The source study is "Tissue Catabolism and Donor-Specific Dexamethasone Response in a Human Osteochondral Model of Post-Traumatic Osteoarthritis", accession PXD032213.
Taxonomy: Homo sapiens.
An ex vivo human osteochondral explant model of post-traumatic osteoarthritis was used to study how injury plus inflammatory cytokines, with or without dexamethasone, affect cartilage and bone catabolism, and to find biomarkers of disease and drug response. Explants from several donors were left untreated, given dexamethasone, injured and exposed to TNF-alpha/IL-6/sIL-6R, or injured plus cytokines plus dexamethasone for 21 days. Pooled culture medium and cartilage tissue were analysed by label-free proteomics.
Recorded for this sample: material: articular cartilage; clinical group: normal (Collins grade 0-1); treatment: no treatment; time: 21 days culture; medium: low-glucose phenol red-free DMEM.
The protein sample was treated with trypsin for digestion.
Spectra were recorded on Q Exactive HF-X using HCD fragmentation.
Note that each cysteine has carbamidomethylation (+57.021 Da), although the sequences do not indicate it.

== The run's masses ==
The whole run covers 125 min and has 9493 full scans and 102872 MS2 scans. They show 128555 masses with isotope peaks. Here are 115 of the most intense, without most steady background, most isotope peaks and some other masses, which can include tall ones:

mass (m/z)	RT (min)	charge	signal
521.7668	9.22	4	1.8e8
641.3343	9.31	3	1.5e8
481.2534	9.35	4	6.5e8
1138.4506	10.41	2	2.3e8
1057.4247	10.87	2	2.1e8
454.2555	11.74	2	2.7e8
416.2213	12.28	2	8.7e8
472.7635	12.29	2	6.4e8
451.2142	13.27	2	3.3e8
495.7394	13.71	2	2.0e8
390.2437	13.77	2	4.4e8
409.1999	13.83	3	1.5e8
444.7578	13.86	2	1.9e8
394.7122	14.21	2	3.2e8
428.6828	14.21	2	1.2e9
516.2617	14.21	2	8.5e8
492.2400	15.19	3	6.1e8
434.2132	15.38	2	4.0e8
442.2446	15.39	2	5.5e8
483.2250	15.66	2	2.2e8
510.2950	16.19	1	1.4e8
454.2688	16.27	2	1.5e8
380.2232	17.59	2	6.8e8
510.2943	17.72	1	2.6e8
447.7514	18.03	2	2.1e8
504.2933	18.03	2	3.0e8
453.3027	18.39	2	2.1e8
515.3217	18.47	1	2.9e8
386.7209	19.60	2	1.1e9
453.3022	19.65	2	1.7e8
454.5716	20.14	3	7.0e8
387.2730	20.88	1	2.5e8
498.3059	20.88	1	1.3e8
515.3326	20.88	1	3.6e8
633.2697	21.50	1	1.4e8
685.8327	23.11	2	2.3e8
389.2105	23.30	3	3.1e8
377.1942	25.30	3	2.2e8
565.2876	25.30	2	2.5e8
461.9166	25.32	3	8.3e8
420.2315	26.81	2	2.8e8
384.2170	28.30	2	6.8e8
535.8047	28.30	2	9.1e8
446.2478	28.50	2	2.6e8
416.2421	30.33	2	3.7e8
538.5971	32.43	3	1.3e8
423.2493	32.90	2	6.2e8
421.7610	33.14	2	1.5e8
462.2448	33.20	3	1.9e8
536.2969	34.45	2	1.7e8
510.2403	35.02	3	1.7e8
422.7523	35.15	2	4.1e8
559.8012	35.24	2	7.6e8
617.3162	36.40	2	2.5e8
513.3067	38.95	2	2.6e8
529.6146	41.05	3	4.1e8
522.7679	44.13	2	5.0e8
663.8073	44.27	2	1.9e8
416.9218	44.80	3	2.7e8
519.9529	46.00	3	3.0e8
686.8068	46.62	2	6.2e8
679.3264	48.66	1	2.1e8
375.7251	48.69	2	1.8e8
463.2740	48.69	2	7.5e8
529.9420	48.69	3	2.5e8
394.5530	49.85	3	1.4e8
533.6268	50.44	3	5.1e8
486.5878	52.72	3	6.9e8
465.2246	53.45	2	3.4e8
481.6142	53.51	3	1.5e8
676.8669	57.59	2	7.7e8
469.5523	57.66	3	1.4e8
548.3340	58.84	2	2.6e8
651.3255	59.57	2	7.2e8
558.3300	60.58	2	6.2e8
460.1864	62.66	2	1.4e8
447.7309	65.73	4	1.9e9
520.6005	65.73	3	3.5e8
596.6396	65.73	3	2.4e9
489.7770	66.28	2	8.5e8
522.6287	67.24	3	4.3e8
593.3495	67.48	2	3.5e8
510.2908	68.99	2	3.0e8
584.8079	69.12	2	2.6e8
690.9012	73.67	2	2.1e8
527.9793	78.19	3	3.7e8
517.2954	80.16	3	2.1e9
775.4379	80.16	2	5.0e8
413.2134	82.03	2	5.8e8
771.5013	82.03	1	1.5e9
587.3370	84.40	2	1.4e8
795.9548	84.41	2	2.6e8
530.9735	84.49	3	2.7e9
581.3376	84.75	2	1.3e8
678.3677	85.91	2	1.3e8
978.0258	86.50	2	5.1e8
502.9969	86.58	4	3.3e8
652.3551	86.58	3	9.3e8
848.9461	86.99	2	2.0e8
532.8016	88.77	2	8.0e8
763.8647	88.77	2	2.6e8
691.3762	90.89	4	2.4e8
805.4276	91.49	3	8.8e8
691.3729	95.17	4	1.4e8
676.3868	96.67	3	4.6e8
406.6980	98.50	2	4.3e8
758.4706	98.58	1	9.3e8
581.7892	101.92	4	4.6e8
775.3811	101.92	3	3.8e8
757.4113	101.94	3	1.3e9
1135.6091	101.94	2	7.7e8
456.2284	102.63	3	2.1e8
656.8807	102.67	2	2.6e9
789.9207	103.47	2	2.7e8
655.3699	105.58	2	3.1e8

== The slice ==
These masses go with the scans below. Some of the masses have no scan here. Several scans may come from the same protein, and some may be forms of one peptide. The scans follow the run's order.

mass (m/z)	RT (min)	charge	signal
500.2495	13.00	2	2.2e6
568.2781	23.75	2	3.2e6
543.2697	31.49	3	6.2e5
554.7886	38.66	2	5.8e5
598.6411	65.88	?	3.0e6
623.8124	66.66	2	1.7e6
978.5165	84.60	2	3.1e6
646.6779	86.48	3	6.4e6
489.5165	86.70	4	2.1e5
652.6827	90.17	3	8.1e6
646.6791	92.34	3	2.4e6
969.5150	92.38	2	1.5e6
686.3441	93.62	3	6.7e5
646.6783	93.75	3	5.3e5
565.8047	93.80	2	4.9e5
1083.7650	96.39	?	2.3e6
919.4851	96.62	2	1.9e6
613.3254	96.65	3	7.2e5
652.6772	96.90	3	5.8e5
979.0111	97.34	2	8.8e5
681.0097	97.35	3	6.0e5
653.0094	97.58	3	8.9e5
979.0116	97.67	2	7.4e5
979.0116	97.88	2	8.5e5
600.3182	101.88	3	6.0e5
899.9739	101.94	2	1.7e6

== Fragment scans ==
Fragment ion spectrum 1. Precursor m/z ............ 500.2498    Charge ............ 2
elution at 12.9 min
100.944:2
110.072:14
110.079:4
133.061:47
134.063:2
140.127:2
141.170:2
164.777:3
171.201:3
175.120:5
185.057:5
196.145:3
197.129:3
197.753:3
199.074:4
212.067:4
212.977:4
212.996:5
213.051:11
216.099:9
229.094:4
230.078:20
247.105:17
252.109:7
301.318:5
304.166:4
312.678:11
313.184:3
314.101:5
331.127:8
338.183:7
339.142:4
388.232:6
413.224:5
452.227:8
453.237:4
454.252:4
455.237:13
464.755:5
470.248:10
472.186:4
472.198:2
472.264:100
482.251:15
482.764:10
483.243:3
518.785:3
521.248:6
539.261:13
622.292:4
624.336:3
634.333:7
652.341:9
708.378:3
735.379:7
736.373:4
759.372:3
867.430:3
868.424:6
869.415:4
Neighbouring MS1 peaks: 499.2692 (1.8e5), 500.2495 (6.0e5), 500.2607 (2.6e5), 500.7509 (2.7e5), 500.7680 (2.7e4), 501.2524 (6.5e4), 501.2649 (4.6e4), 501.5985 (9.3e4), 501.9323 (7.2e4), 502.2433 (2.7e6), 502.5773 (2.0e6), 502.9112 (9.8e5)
Candidate: LSHNSLTNN (99%)
From: Fibromodulin (FMOD, Q06828)
Peaks accounted for: Imm-H 110.07; y_1 133.06; y_1 iso1 134.06; y_2-H2O 229.09; y_2-NH3 230.08; y_2 247.11; y_3-NH3 331.13; b_3 338.18; internal-SHN 339.14; b_4 452.23; b_5-H2O 521.25; b_5 539.26; b_6-H2O 634.33; b_6 652.34; b_7-H2O 735.38; b_7-NH3 736.37; b_8 867.43

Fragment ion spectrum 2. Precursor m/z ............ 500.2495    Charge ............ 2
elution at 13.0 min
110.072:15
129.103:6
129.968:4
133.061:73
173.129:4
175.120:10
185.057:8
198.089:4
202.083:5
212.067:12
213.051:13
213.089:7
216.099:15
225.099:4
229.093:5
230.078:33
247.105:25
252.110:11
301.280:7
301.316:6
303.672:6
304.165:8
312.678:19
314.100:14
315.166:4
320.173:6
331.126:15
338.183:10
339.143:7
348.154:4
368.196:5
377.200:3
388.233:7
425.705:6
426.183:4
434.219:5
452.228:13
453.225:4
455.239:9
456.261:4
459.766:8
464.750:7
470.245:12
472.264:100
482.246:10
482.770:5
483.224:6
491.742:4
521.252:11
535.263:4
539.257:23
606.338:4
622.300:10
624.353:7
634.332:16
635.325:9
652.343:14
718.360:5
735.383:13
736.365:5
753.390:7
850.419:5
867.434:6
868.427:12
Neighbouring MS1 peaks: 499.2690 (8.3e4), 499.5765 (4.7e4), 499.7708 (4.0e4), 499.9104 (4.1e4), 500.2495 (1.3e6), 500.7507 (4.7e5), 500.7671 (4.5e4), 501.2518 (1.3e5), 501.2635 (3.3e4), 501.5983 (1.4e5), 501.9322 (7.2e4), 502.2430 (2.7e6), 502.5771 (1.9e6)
The same precursor as scan 1 and at about the same time. The peaks in common include that scan's b_3, b_4, b_5, b_6, b_8, y_1 and y_2.
Candidate: LSHNSLTNN (99%)
From: Fibromodulin (FMOD, Q06828)
Peaks accounted for: Imm-H 110.07; y_1 133.06; a_2 173.13; internal-TN-H2O 198.09; internal-NS 202.08; internal-TN 216.10; internal-SH 225.10; y_2-H2O 229.09; y_2-NH3 230.08; y_2 247.11; internal-HN 252.11; internal-NSL 315.17; b_3-H2O 320.17; y_3-NH3 331.13; b_3 338.18; internal-SHN 339.14; y_3 348.15; b_7-H2O²⁺ 368.20; b_7²⁺ 377.20; b_8-NH3²⁺ 425.71; b_8²⁺ 434.22; b_4 452.23; precursor-NH3²⁺ 491.74; b_5-H2O 521.25; b_5 539.26; b_6-H2O 634.33; b_6-NH3 635.33; b_6 652.34; b_7-H2O 735.38; b_7-NH3 736.37; b_7 753.39; b_8-NH3 850.42; b_8 867.43

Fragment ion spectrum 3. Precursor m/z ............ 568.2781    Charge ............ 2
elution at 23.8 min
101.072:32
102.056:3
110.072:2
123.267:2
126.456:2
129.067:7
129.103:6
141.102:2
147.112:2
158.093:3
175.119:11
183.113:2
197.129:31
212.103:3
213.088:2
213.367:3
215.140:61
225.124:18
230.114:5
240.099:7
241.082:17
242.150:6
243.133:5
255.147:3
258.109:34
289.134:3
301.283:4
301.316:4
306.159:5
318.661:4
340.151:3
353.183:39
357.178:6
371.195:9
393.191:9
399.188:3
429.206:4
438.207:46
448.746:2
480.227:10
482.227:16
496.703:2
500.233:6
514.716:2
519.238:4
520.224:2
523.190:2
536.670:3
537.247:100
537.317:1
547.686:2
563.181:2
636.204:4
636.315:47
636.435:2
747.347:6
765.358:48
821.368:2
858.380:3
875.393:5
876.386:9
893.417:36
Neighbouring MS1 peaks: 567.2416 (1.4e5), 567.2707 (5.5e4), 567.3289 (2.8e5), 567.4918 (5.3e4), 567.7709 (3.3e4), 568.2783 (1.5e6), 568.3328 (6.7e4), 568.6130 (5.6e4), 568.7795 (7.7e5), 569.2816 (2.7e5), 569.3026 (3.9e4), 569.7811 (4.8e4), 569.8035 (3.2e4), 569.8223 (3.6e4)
Candidate: EIQEVGSSMR (99%)
From: Fibromodulin (FMOD, Q06828)
Peaks accounted for: Imm-Q 101.07; a_1 102.06; y_1-NH3 158.09; y_1 175.12; a_2 215.14; b_2-H2O 225.12; internal-QE-CO 230.11; internal-QE-H2O 240.10; internal-IQ 242.15; b_2 243.13; internal-QE 258.11; y_2-NH3 289.13; y_2 306.16; y_6²⁺ 318.66; b_3-H2O 353.18; internal-QEV 357.18; b_3 371.20; y_3 393.19; y_8-H2O²⁺ 438.21; y_4 480.23; b_4-H2O 482.23; b_4 500.23; y_5-H2O 519.24; y_5-NH3 520.22; y_5 537.25; y_6 636.32; y_7-H2O 747.35; y_7 765.36; y_8-NH3 876.39; y_8 893.42

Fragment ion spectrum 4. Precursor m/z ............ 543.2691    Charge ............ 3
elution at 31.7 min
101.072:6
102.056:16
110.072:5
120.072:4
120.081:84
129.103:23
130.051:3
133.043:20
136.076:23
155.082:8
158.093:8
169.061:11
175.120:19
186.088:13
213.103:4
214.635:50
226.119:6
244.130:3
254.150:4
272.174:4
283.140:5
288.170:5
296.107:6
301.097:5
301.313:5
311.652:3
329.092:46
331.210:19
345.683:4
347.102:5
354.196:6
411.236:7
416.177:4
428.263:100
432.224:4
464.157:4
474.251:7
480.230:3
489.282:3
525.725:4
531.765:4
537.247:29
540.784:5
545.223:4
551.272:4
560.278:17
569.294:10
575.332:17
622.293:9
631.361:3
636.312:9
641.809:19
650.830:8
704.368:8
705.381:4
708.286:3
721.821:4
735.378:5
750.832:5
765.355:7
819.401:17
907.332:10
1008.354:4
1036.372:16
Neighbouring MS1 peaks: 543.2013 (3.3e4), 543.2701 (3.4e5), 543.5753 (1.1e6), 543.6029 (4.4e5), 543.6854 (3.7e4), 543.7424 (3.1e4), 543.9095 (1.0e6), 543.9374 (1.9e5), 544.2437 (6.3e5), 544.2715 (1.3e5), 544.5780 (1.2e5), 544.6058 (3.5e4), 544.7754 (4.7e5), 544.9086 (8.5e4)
Compared with scan 3, this peptide measures about 492.24 Da heavier. Shared peaks include scan 3's y_1, y_4, y_5, y_6 and y_7. Shifted by that mass: scan 3's b_2 to 735.38 (b_6 here).
Candidate: LQHNEIQEVGSSMR (90%)
From: Fibromodulin (FMOD, Q06828)
Peaks accounted for: Imm-Q 101.07; Imm-E 102.06; Imm-H 110.07; y_1-NH3 158.09; y_1 175.12; b_5²⁺ 311.65; b_7²⁺ 432.22; y_4 480.23; y_5 537.25; b_5 622.29; y_6 636.31; b_6 735.38; y_7 765.36

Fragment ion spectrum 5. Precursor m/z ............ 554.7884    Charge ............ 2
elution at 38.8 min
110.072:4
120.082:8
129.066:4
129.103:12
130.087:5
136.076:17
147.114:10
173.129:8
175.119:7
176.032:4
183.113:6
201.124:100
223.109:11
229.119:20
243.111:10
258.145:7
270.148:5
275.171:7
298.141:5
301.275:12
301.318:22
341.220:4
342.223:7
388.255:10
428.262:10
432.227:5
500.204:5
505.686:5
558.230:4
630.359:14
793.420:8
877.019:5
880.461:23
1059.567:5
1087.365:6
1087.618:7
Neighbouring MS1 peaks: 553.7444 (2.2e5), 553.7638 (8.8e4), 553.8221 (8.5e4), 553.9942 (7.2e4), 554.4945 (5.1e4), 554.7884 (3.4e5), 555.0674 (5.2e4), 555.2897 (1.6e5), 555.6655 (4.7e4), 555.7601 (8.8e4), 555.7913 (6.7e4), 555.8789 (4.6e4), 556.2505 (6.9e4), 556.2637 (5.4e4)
Candidate: DLSYNQLQK (99%)
From: Fibromodulin (FMOD, Q06828)
Peaks accounted for: y_1-H2O 129.10; y_1-NH3 130.09; Imm-Y 136.08; y_1 147.11; a_2 201.12; b_2 229.12; internal-NQ 243.11; y_2-NH3 258.15; y_2 275.17; b_3-H2O 298.14; y_3 388.26; y_5 630.36; y_6 793.42; y_7 880.46

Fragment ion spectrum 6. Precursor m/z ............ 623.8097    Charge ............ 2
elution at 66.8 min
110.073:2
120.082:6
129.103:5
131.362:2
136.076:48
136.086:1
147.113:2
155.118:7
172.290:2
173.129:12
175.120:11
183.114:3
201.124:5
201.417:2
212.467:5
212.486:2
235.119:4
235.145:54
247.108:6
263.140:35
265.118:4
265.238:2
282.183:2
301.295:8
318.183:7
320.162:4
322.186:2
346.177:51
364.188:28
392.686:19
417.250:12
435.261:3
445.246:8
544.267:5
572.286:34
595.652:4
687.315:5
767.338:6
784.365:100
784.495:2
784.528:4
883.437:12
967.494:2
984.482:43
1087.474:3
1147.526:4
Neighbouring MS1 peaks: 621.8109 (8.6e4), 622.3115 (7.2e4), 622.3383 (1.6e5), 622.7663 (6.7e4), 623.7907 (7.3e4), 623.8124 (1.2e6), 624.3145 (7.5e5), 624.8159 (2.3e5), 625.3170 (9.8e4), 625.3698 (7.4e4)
Candidate: VYTVPDSYFR (99%)
From: Fibromodulin (FMOD, Q06828)
Peaks accounted for: Imm-F 120.08; Imm-Y 136.08; internal-TV-CO 173.13; y_1 175.12; internal-TV-H2O 183.11; internal-TV 201.12; a_2 235.15; internal-YT-H2O 247.11; b_2 263.14; internal-YT 265.12; y_2 322.19; b_3-H2O 346.18; b_3 364.19; y_6²⁺ 392.69; b_4-H2O 445.25; y_4 572.29; y_5 687.32; y_6-NH3 767.34; y_6 784.37; y_7 883.44; y_8 984.48

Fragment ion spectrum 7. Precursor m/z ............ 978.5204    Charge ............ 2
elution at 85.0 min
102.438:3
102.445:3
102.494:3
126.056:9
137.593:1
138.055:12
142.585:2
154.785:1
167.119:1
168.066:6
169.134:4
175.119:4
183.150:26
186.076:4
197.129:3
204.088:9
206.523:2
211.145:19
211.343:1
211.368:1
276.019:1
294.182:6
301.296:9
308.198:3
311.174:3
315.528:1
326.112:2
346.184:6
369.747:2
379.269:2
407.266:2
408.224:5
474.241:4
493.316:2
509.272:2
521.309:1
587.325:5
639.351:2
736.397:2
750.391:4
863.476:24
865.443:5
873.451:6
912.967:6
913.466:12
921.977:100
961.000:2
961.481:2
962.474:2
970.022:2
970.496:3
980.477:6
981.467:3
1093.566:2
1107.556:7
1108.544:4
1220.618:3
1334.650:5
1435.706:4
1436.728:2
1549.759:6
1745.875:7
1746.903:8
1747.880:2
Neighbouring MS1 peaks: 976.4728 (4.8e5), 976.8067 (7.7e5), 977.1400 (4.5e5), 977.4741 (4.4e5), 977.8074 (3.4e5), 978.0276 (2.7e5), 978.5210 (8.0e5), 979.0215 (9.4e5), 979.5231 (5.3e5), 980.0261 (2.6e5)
Candidate: IPPVNTNLEN[+0.9840]LYLQGNR (99%)
From: Fibromodulin (FMOD, Q06828)
Peaks accounted for: internal-PV-CO 169.13; y_1 175.12; a_2 183.15; internal-PV 197.13; b_2 211.15; internal-PPV 294.18; b_3 308.20; internal-PVN 311.17; y_3 346.18; a_4 379.27; b_4 407.27; internal-PPVN 408.22; y_4 474.24; a_5 493.32; internal-PPVNT 509.27; b_5 521.31; y_5 587.33; internal-PVNTNL 639.35; b_7 736.40; y_6 750.39; y_7 863.48; y_15²⁺ 873.45; y_16-H2O²⁺ 912.97; y_16-NH3²⁺ 913.47; y_16²⁺ 921.98; b_9-NH3 961.48; b_10 1093.57; y_9 1107.56; y_10 1220.62; y_11 1334.65; y_12 1435.71; y_13 1549.76; y_15 1745.88

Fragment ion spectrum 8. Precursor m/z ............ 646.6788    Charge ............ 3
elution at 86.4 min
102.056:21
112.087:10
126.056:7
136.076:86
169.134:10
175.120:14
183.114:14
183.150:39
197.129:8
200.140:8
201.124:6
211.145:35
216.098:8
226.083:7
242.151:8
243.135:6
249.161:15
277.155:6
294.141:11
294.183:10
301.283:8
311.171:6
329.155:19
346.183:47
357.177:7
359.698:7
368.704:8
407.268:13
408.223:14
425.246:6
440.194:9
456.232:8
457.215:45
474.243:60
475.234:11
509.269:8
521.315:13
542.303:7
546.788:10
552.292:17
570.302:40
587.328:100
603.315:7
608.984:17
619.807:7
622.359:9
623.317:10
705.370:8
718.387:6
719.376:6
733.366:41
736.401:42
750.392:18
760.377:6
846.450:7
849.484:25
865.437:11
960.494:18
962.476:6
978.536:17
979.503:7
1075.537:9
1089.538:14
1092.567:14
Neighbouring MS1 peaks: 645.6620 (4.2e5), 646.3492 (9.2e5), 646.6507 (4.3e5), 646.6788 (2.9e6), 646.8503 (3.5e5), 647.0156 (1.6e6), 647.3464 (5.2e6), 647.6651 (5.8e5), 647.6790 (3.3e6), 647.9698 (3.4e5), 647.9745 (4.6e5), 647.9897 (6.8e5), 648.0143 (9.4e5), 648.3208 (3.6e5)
Candidate: IPPVNTNLENLYLQ[-17.0265]GNR (35%); else IPPVNTNLEN[-17.0265]LYLQGNR (5%); else IPPVNTNLENLYLQGN[-17.0265]R (5%)
Too few site-determining ions to place the modification firmly.
From: Fibromodulin (FMOD, Q06828), if the peptide is right
Peaks accounted for (top candidate): Imm-E 102.06; Imm-R-NH3 112.09; Imm-Y 136.08; internal-PV-CO 169.13; y_1 175.12; a_2 183.15; internal-PV 197.13; b_2 211.15; internal-NT 216.10; internal-LE 243.14; internal-LY-CO 249.16; internal-LY 277.16; internal-PPV 294.18; internal-PVN 311.17; y_3-NH3 329.16; y_3 346.18; internal-NLE 357.18; b_4 407.27; internal-PPVN 408.22; y_4-NH3 440.19; y_4 457.22; b_5 521.32; y_5 570.30; y_16³⁺ 608.98; b_6 622.36; internal-PPVNTN 623.32; b_7-H2O 718.39; b_7-NH3 719.38; y_6 733.37; b_7 736.40; y_7 846.45; b_8 849.48; y_8 960.49; b_9 978.54; b_10-NH3 1075.54; y_9 1089.54; b_10 1092.57

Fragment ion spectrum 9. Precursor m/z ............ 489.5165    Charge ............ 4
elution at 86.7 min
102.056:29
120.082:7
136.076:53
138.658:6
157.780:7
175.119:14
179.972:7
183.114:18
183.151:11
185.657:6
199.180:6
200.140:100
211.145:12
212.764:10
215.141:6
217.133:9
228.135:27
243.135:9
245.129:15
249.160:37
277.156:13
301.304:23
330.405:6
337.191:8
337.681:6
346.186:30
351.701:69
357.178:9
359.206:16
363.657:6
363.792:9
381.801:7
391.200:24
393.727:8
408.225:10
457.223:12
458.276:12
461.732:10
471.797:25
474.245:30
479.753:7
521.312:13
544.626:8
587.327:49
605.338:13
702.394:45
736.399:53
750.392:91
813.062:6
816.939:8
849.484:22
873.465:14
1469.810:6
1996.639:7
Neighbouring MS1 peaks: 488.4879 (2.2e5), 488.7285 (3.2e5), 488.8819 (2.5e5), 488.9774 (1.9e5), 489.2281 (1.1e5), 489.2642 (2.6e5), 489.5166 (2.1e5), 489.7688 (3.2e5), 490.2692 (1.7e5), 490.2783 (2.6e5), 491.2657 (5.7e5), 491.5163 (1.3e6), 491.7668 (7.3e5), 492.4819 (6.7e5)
Compared with scan 7, this peptide measures about 0.99 Da lighter. The peaks in common include that scan's b_2, b_5, b_7, y_1, y_3, y_4, y_5 and y_6.
Candidate: IPPVNTNLENLYLQGNR (99%)
From: Fibromodulin (FMOD, Q06828)
Peaks accounted for: Imm-E 102.06; Imm-Y 136.08; y_1 175.12; a_2 183.15; b_2 211.15; y_3 346.19; internal-NLE 357.18; internal-NLY 391.20; internal-PPVN 408.23; y_4-NH3 457.22; y_4 474.25; b_5 521.31; y_5 587.33; b_6-NH3 605.34; b_7 736.40; y_6 750.39; b_8 849.48

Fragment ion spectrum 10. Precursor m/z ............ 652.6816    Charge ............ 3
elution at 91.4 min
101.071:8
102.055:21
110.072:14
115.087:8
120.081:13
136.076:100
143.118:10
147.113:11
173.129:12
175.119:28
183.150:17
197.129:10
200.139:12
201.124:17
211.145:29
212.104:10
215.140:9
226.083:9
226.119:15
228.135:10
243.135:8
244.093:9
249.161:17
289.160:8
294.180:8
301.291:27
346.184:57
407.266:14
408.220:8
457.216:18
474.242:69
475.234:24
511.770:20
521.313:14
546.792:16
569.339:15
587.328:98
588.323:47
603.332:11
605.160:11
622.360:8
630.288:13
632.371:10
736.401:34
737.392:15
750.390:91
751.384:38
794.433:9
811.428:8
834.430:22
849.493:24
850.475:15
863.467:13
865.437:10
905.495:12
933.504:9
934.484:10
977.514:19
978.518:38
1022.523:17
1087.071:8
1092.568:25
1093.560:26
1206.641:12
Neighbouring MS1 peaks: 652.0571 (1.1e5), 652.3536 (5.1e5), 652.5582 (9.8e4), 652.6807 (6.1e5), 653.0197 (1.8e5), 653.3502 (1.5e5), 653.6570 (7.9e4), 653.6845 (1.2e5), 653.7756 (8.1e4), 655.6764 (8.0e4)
Candidate: IPPVNTNLEN[+0.9840]LYLQGNR (50%); else IPPVNTN[+0.9840]LENLYLQGNR (40%)
Too few site-determining ions to place the modification firmly.
From: Fibromodulin (FMOD, Q06828)
Peaks accounted for (top candidate): Imm-Q 101.07; Imm-E 102.06; Imm-Y 136.08; y_1 175.12; a_2 183.15; internal-PV 197.13; internal-NL-CO 200.14; b_2 211.15; internal-LE-CO 215.14; internal-NL 228.14; internal-LE 243.14; y_2 289.16; internal-PPV 294.18; y_3 346.18; b_4 407.27; y_4-NH3 457.22; y_4 474.24; b_5 521.31; y_5 587.33; b_6 622.36; b_7 736.40; y_6 750.39; b_8 849.49; y_7 863.47; b_9 978.52; b_10 1093.56; b_11 1206.64

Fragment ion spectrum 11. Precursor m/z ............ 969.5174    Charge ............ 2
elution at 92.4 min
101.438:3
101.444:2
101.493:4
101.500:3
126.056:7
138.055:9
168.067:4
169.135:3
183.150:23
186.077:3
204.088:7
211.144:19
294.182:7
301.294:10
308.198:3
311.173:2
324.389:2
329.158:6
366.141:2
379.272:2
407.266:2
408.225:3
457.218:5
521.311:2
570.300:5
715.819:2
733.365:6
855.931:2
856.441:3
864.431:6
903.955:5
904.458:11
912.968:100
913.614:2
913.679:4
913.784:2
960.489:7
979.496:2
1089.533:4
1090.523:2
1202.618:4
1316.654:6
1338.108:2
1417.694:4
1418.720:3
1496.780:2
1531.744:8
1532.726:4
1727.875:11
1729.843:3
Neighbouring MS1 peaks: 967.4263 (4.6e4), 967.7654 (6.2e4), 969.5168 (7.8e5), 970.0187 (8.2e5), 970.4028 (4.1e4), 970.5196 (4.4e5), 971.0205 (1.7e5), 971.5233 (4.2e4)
Compared with scan 9, the neutral mass is about 17.02 Da lighter. Shared peaks include scan 9's b_2 and b_5. Shifted by that mass: that scan's y_4 to 457.22, y_5 to 570.30, y_6 to 733.37.
Candidate: IPPVNTNLENLYLQGN[-17.0265]R (70%)
From: Fibromodulin (FMOD, Q06828), if the peptide is right
Peaks accounted for: a_2 183.15; b_2 211.14; internal-PPV 294.18; b_3 308.20; internal-PVN 311.17; y_3 329.16; a_4 379.27; b_4 407.27; internal-PPVN 408.23; y_4 457.22; b_5 521.31; y_5 570.30; y_6 733.37; y_15-NH3²⁺ 855.93; y_15²⁺ 864.43; y_16-H2O²⁺ 903.96; y_16-NH3²⁺ 904.46; y_16²⁺ 912.97; y_8 960.49; y_9 1089.53; y_10 1202.62; y_11 1316.65; y_12 1417.69; y_13 1531.74; y_15 1727.88

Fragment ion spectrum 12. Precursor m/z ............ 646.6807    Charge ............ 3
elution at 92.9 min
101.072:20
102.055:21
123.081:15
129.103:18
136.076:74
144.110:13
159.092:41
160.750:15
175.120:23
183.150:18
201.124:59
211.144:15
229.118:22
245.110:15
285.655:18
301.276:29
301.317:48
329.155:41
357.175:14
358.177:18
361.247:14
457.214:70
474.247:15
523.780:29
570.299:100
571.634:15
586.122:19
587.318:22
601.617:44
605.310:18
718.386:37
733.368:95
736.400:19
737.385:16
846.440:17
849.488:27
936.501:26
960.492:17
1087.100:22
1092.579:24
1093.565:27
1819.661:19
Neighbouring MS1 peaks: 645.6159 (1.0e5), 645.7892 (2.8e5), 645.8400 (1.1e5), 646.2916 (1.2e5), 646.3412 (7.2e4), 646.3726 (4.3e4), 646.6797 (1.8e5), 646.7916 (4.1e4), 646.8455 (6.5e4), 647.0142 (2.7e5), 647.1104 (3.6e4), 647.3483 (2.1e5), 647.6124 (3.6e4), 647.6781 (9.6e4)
Candidate: no peptide assigned

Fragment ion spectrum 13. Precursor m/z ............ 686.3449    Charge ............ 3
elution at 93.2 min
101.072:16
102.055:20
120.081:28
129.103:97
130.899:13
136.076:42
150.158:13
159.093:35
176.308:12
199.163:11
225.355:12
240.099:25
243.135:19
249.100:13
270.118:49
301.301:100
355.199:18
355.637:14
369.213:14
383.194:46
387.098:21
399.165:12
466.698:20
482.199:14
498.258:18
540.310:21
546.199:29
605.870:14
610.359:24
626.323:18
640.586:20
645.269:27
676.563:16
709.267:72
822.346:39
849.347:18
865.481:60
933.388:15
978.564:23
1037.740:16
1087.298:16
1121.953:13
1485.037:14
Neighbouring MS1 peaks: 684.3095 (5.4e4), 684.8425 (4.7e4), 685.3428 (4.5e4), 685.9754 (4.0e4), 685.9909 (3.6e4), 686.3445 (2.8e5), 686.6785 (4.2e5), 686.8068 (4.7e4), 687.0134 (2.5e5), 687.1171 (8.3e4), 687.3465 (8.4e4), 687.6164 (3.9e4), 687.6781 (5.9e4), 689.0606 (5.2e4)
Candidate: KVPDGLPSALEQLYM[+15.9949]EHN (90%)
From: Fibromodulin (FMOD, Q06828)
Peaks accounted for: Imm-Q 101.07; Imm-E 102.06; Imm-Y 136.08; y_2 270.12; internal-GLPS 355.20; internal-LPSA 369.21; internal-PDGL 383.19; y_3 399.17; y_7-H2O²⁺ 466.70; y_4-CH4SO 482.20; internal-PSALE 498.26; y_4 546.20; b_6 610.36; y_5-CH4SO 645.27; y_5 709.27; y_6 822.35; b_9 865.48; y_7-NH3 933.39; b_10 978.56

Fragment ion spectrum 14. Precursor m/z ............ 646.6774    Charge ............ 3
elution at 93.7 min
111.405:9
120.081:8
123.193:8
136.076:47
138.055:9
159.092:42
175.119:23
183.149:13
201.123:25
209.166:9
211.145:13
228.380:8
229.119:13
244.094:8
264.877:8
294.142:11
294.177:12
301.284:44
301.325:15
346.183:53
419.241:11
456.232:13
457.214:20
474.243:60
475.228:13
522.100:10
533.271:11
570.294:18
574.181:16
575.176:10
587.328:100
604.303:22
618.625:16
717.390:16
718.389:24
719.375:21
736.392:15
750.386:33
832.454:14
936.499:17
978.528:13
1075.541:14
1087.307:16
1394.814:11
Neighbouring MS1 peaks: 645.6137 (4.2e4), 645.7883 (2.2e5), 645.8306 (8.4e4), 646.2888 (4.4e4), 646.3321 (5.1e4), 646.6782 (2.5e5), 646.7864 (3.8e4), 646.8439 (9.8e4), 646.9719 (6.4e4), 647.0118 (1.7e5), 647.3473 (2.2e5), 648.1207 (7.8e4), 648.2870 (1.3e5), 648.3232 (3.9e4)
Candidate: unassigned

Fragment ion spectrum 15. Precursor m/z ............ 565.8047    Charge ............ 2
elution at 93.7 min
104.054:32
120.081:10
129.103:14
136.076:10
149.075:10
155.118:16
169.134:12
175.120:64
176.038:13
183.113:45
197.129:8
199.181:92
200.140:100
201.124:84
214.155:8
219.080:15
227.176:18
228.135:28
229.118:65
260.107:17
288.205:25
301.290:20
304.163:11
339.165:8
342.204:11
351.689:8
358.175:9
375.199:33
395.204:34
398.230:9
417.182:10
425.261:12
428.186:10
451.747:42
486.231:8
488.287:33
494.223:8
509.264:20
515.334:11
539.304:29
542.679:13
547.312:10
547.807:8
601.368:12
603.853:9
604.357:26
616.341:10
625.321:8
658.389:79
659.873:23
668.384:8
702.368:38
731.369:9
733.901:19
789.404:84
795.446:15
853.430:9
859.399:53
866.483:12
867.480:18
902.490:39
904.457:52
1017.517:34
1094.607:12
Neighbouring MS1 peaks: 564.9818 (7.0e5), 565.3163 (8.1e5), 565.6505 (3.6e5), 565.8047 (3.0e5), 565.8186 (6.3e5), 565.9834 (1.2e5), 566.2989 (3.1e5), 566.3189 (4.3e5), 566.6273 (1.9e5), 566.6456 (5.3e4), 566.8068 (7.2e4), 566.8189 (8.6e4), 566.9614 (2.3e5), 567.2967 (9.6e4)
Candidate: LDLSYNHLR (99%)
From: Fibromodulin (FMOD, Q06828)
Peaks accounted for: Imm-Y 136.08; y_1 175.12; a_2 201.12; b_2 229.12; y_2 288.21; b_3 342.20; y_5²⁺ 351.69; y_6²⁺ 395.20; y_3 425.26; y_7²⁺ 451.75; y_8²⁺ 509.26; y_4 539.30; y_5 702.37; y_6 789.40; y_7 902.49; y_8 1017.52

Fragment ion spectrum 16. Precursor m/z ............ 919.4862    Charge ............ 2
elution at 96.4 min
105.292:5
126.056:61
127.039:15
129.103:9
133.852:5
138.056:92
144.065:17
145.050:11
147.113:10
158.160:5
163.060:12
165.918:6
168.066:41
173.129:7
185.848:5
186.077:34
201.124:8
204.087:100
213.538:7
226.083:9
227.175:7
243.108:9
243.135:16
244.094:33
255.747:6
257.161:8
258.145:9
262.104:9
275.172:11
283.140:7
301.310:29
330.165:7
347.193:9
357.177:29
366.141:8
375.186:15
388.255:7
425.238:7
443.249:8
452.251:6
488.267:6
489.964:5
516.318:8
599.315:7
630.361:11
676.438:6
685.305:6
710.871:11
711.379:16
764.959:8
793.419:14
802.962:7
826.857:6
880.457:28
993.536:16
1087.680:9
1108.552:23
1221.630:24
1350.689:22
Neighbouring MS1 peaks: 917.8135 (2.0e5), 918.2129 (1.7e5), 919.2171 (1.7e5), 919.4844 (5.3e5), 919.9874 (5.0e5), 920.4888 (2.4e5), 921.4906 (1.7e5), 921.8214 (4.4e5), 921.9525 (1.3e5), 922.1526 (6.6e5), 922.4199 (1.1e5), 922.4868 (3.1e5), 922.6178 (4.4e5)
Compared with scan 5, this peptide measures about 729.40 Da heavier. Shared peaks include that scan's y_1, y_2, y_3, y_5, y_6 and y_7.
Candidate: SSSLLELDLSYNQLQK (99%)
From: Fibromodulin (FMOD, Q06828)
Peaks accounted for: y_1-H2O 129.10; y_1 147.11; b_3-H2O 244.09; y_2-H2O 257.16; y_2-NH3 258.15; b_3 262.10; y_2 275.17; a_4 347.19; b_4-H2O 357.18; b_4 375.19; y_3 388.26; internal-SLLE 443.25; b_5 488.27; y_4 516.32; y_5 630.36; y_6 793.42; y_7 880.46; y_8 993.54; y_9 1108.55; y_10 1221.63; y_11 1350.69

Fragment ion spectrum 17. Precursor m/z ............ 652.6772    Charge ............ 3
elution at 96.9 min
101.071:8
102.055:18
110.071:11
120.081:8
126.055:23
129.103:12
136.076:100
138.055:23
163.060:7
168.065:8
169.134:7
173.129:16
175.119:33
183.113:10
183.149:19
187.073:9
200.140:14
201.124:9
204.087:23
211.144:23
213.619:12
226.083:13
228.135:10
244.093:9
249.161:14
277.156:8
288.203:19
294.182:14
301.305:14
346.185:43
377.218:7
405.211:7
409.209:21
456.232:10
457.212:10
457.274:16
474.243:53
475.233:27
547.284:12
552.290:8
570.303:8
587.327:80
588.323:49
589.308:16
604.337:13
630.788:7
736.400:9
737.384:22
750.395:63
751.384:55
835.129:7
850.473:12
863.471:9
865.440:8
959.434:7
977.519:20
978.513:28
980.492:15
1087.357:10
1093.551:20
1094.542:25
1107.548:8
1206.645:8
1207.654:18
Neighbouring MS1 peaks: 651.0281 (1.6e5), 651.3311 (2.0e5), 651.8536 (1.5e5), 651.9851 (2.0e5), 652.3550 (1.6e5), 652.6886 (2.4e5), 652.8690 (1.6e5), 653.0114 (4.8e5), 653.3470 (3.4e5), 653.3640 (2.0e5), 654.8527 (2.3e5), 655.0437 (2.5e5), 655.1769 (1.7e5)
Candidate: IPPVNTN[+0.9840]LENLYLQGNR (50%); else IPPVN[+0.9840]TNLENLYLQGNR (20%); else IPPVNTNLEN[+0.9840]LYLQGNR (20%)
Too few site-determining ions to place the modification firmly.
From: Fibromodulin (FMOD, Q06828)
Peaks accounted for (top candidate): Imm-Q 101.07; Imm-E 102.06; Imm-Y 136.08; y_1 175.12; a_2 183.15; internal-NL-CO 200.14; b_2 211.14; internal-EN-H2O 226.08; internal-NL 228.14; internal-EN 244.09; internal-LY-CO 249.16; internal-LY 277.16; internal-PPV 294.18; y_3 346.19; y_4-H2O 456.23; y_4-NH3 457.21; y_4 474.24; y_5-NH3 570.30; y_5 587.33; b_6-H2O 604.34; b_7 737.38; y_6 750.40; b_8 850.47; y_7 863.47; y_8 977.52; precursor²⁺ 978.51; b_10 1093.55; b_11 1206.65

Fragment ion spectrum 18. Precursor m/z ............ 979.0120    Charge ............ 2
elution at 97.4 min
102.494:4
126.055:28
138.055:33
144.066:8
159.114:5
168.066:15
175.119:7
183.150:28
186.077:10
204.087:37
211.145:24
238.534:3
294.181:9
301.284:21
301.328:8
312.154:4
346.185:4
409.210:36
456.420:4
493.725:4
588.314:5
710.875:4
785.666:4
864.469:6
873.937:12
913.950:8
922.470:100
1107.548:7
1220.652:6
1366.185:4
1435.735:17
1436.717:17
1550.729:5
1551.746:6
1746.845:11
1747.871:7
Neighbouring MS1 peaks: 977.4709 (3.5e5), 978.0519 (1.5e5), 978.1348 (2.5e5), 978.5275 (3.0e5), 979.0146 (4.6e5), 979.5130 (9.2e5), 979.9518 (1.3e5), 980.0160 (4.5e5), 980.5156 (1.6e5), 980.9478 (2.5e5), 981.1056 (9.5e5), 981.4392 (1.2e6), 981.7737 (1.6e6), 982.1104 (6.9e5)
Candidate: IPPVNTN[+0.9840]LENLYLQ[+0.9840]GNR (45%); else IPPVN[+0.9840]TNLENLYLQ[+0.9840]GNR (45%)
Too few site-determining ions to place the modification firmly.
From: Fibromodulin (FMOD, Q06828)
Peaks accounted for (top candidate): y_1 175.12; a_2 183.15; b_2 211.15; internal-PPV 294.18; y_3 346.19; y_5 588.31; y_7 864.47; y_15²⁺ 873.94; y_16-NH3²⁺ 913.95; y_16²⁺ 922.47; y_9 1107.55; y_10 1220.65; y_12 1436.72; y_13 1550.73; y_13 iso1 1551.75

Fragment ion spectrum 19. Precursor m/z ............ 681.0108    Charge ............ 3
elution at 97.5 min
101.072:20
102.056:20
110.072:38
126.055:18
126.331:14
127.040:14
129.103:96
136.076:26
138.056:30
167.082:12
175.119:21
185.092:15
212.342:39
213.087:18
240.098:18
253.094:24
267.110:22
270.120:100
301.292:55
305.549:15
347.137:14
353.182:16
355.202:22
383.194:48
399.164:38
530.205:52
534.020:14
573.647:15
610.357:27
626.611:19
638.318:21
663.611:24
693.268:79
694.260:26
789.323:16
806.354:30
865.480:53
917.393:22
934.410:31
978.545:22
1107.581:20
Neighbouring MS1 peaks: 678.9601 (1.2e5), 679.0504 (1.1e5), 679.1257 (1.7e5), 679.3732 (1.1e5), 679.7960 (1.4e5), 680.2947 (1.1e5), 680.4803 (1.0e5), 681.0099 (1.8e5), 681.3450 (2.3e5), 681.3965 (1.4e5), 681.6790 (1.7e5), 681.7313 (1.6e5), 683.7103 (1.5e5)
Against scan 13, this peptide measures about 16.00 Da lighter. The peaks in common include scan 13's b_6, b_9, y_2 and y_3. Moved by the same mass: that scan's y_4 to 530.21, y_5 to 693.27, y_6 to 806.35.
Candidate: KVPDGLPSALEQLYMEHN (99%)
From: Fibromodulin (FMOD, Q06828)
Peaks accounted for: Imm-Q 101.07; Imm-E 102.06; Imm-H 110.07; Imm-Y 136.08; internal-PS-H2O 167.08; internal-PS 185.09; internal-PD 213.09; y_2-NH3 253.09; internal-EH 267.11; y_2 270.12; y_5²⁺ 347.14; internal-PDGL 383.19; y_3 399.16; y_4 530.21; b_6 610.36; y_5 693.27; y_6-NH3 789.32; y_6 806.35; b_9 865.48; y_7-NH3 917.39; y_7 934.41

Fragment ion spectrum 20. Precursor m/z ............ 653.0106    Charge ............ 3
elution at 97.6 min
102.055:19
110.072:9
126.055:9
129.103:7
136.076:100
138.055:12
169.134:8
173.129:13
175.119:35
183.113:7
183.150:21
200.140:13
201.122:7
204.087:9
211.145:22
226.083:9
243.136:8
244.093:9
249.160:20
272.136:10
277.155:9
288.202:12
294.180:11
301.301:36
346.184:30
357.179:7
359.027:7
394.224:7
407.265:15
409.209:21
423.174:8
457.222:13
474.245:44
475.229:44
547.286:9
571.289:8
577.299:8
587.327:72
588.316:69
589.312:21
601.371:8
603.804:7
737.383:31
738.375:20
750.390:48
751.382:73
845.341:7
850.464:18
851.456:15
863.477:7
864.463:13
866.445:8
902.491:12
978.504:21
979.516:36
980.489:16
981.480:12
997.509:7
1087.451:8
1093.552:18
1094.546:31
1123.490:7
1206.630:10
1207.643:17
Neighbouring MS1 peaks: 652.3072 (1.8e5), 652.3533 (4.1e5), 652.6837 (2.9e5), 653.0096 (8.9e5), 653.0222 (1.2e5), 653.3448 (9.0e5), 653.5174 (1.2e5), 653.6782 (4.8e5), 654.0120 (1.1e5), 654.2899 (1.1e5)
Candidate: IPPVNTN[+0.9840]LEN[+0.9840]LYLQGNR (35%); else IPPVNTN[+0.9840]LENLYLQ[+0.9840]GNR (30%); else IPPVN[+0.9840]TNLEN[+0.9840]LYLQGNR (15%); else IPPVN[+0.9840]TNLENLYLQ[+0.9840]GNR (15%)
Too few site-determining ions to place the modification firmly.
From: Fibromodulin (FMOD, Q06828)
Peaks accounted for (top candidate): Imm-E 102.06; Imm-Y 136.08; y_1 175.12; a_2 183.15; b_2 211.15; internal-LE 243.14; internal-LY-CO 249.16; y_2-NH3 272.14; internal-LY 277.16; internal-PPV 294.18; y_3 346.18; b_4 407.27; y_4-NH3 457.22; y_4 474.25; y_5 587.33; b_7 737.38; y_6 750.39; b_8 850.46; y_7 863.48; y_8 978.50; b_9 979.52; b_10 1094.55

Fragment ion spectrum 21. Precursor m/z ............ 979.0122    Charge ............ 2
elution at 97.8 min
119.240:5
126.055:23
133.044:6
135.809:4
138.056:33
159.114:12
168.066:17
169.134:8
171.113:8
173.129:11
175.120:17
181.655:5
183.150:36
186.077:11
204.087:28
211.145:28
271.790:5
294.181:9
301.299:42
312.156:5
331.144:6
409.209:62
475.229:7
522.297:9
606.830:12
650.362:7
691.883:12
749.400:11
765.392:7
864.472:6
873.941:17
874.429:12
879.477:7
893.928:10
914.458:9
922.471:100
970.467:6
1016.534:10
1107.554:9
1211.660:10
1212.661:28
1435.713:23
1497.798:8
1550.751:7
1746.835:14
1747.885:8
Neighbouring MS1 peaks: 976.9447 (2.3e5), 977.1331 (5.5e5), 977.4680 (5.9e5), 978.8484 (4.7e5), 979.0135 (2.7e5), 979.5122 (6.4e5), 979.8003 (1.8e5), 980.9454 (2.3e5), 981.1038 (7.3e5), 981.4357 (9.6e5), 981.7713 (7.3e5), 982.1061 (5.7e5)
Against scan 7, the neutral mass is about 0.98 Da heavier. Recurring here: that scan's b_2, y_1, y_9 and y_12. Shifted by that mass, divided by the ion's charge: that scan's b_5 to 522.30, y_4 to 475.23, y_7 to 864.47, y_13 to 1550.75, y_15²⁺ to 873.94.
Candidate: IPPVN[+0.9840]TNLENLYLQGN[+0.9840]R (80%); else IPPVN[+0.9840]TNLENLYLQ[+0.9840]GNR (20%)
Too few site-determining ions to place the modification firmly.
From: Fibromodulin (FMOD, Q06828)
Peaks accounted for (top candidate): y_1 175.12; a_2 183.15; b_2 211.15; internal-PPV 294.18; internal-PVN[+0.9840] 312.16; internal-PPVN[+0.9840] 409.21; y_4 475.23; b_5 522.30; y_7 864.47; y_15²⁺ 873.94; y_16²⁺ 922.47; y_9 1107.55; y_12 1435.71; y_13 1550.75

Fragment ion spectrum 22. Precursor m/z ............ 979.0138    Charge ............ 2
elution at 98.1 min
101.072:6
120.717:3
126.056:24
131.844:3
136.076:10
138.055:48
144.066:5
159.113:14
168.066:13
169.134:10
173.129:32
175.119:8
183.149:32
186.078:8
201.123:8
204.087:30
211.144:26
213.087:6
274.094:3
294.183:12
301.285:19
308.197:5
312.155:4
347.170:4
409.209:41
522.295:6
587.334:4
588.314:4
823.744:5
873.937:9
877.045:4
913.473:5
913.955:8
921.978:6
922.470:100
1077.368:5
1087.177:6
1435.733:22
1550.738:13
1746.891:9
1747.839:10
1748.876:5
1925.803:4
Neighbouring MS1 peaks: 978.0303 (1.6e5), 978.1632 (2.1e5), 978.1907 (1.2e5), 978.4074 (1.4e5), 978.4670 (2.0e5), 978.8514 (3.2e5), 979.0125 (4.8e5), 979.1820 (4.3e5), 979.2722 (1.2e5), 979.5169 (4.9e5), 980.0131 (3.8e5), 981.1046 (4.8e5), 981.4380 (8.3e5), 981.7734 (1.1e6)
Compared with scan 7, the neutral mass is about 0.99 Da heavier. Recurring here: scan 7's b_2, b_3, y_1 and y_12. Moved by the same mass: scan 7's b_5 to 522.30, y_3 to 347.17, y_5 to 588.31, y_13 to 1550.74, y_15 to 1746.89.
Candidate: IPPVN[+0.9840]TNLENLYLQGN[+0.9840]R (90%)
From: Fibromodulin (FMOD, Q06828)
Peaks accounted for: Imm-Q 101.07; Imm-Y 136.08; y_1 175.12; a_2 183.15; b_2 211.14; internal-PPV 294.18; b_3 308.20; internal-PVN[+0.9840] 312.16; y_3 347.17; internal-PPVN[+0.9840] 409.21; b_5 522.30; y_5 588.31; y_15²⁺ 873.94; y_16-H2O²⁺ 913.47; y_16-NH3²⁺ 913.96; y_16²⁺ 922.47; y_12 1435.73; y_13 1550.74; y_15 1746.89

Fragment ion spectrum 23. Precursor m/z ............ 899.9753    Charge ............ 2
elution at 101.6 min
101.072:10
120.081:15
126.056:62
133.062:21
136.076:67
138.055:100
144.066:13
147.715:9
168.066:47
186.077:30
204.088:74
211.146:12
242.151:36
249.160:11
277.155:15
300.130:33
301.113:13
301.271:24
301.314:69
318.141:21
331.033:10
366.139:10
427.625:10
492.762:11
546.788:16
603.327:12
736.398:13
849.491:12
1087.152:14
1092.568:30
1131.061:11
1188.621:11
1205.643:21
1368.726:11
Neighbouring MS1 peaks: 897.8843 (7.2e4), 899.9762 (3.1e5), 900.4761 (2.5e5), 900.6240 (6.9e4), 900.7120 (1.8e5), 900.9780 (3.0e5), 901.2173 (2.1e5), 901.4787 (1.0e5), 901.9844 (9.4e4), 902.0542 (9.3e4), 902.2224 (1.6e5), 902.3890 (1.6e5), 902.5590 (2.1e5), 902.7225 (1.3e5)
Relative to scan 9, the neutral mass is about 156.10 Da lighter. The peaks in common include scan 9's b_2, b_7 and b_8. Shifted by that mass: scan 9's y_4 to 318.14 (y_3 here).
Candidate: IPPVNTNLENLYLQGN (99%)
From: Fibromodulin (FMOD, Q06828)
Peaks accounted for: Imm-Q 101.07; y_1 133.06; Imm-Y 136.08; b_2 211.15; y_3-H2O 300.13; y_3-NH3 301.11; y_3 318.14; b_7 736.40; b_8 849.49; b_10 1092.57; b_11-NH3 1188.62; b_11 1205.64; b_12 1368.73

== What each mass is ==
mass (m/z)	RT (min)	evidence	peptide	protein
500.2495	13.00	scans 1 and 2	LSHNSLTNN	FMOD
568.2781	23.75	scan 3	EIQEVGSSMR	FMOD
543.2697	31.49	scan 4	LQHNEIQEVGSSMR	FMOD
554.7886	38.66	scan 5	DLSYNQLQK	FMOD
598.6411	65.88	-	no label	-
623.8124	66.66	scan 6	VYTVPDSYFR	FMOD
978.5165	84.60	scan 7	IPPVNTNLEN[+0.9840]LYLQGNR	FMOD
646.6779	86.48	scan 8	IPPVNTNLENLYLQ[-17.0265]GNR (only a guess)	FMOD, if the peptide is right
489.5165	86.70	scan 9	IPPVNTNLENLYLQGNR	FMOD
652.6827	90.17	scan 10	IPPVNTNLEN[+0.9840]LYLQGNR (site uncertain)	FMOD
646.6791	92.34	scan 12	no label	-
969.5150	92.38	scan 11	IPPVNTNLENLYLQGN[-17.0265]R (uncertain)	FMOD, if the peptide is right
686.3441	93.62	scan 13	KVPDGLPSALEQLYM[+15.9949]EHN	FMOD
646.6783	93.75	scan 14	no label	-
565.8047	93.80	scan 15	LDLSYNHLR	FMOD
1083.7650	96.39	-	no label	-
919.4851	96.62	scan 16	SSSLLELDLSYNQLQK	FMOD
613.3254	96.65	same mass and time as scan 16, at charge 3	SSSLLELDLSYNQLQK	FMOD
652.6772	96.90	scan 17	IPPVNTN[+0.9840]LENLYLQGNR (site uncertain)	FMOD
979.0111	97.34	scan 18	IPPVNTN[+0.9840]LENLYLQ[+0.9840]GNR (site uncertain)	FMOD
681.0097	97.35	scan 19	KVPDGLPSALEQLYMEHN	FMOD
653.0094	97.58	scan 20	IPPVNTN[+0.9840]LEN[+0.9840]LYLQGNR (site uncertain)	FMOD
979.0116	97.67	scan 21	IPPVN[+0.9840]TNLENLYLQGN[+0.9840]R (site uncertain)	FMOD
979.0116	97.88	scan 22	IPPVN[+0.9840]TNLENLYLQGN[+0.9840]R	FMOD
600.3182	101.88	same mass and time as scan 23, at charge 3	IPPVNTNLENLYLQGN	FMOD
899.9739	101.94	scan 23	IPPVNTNLENLYLQGN	FMOD

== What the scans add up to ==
- Scans 1, 2, 3, 4, 5, 6, 7, 9, 10, 13, 15, 16, 17, 18, 19, 20, 21, 22 and 23: 10 peptides of Fibromodulin (FMOD, Q06828). These scans cover residues 207-220, 228-254, 256-265, 275-283 and 292-324 of its 376 residues. Scans 8 and 11 may belong here too.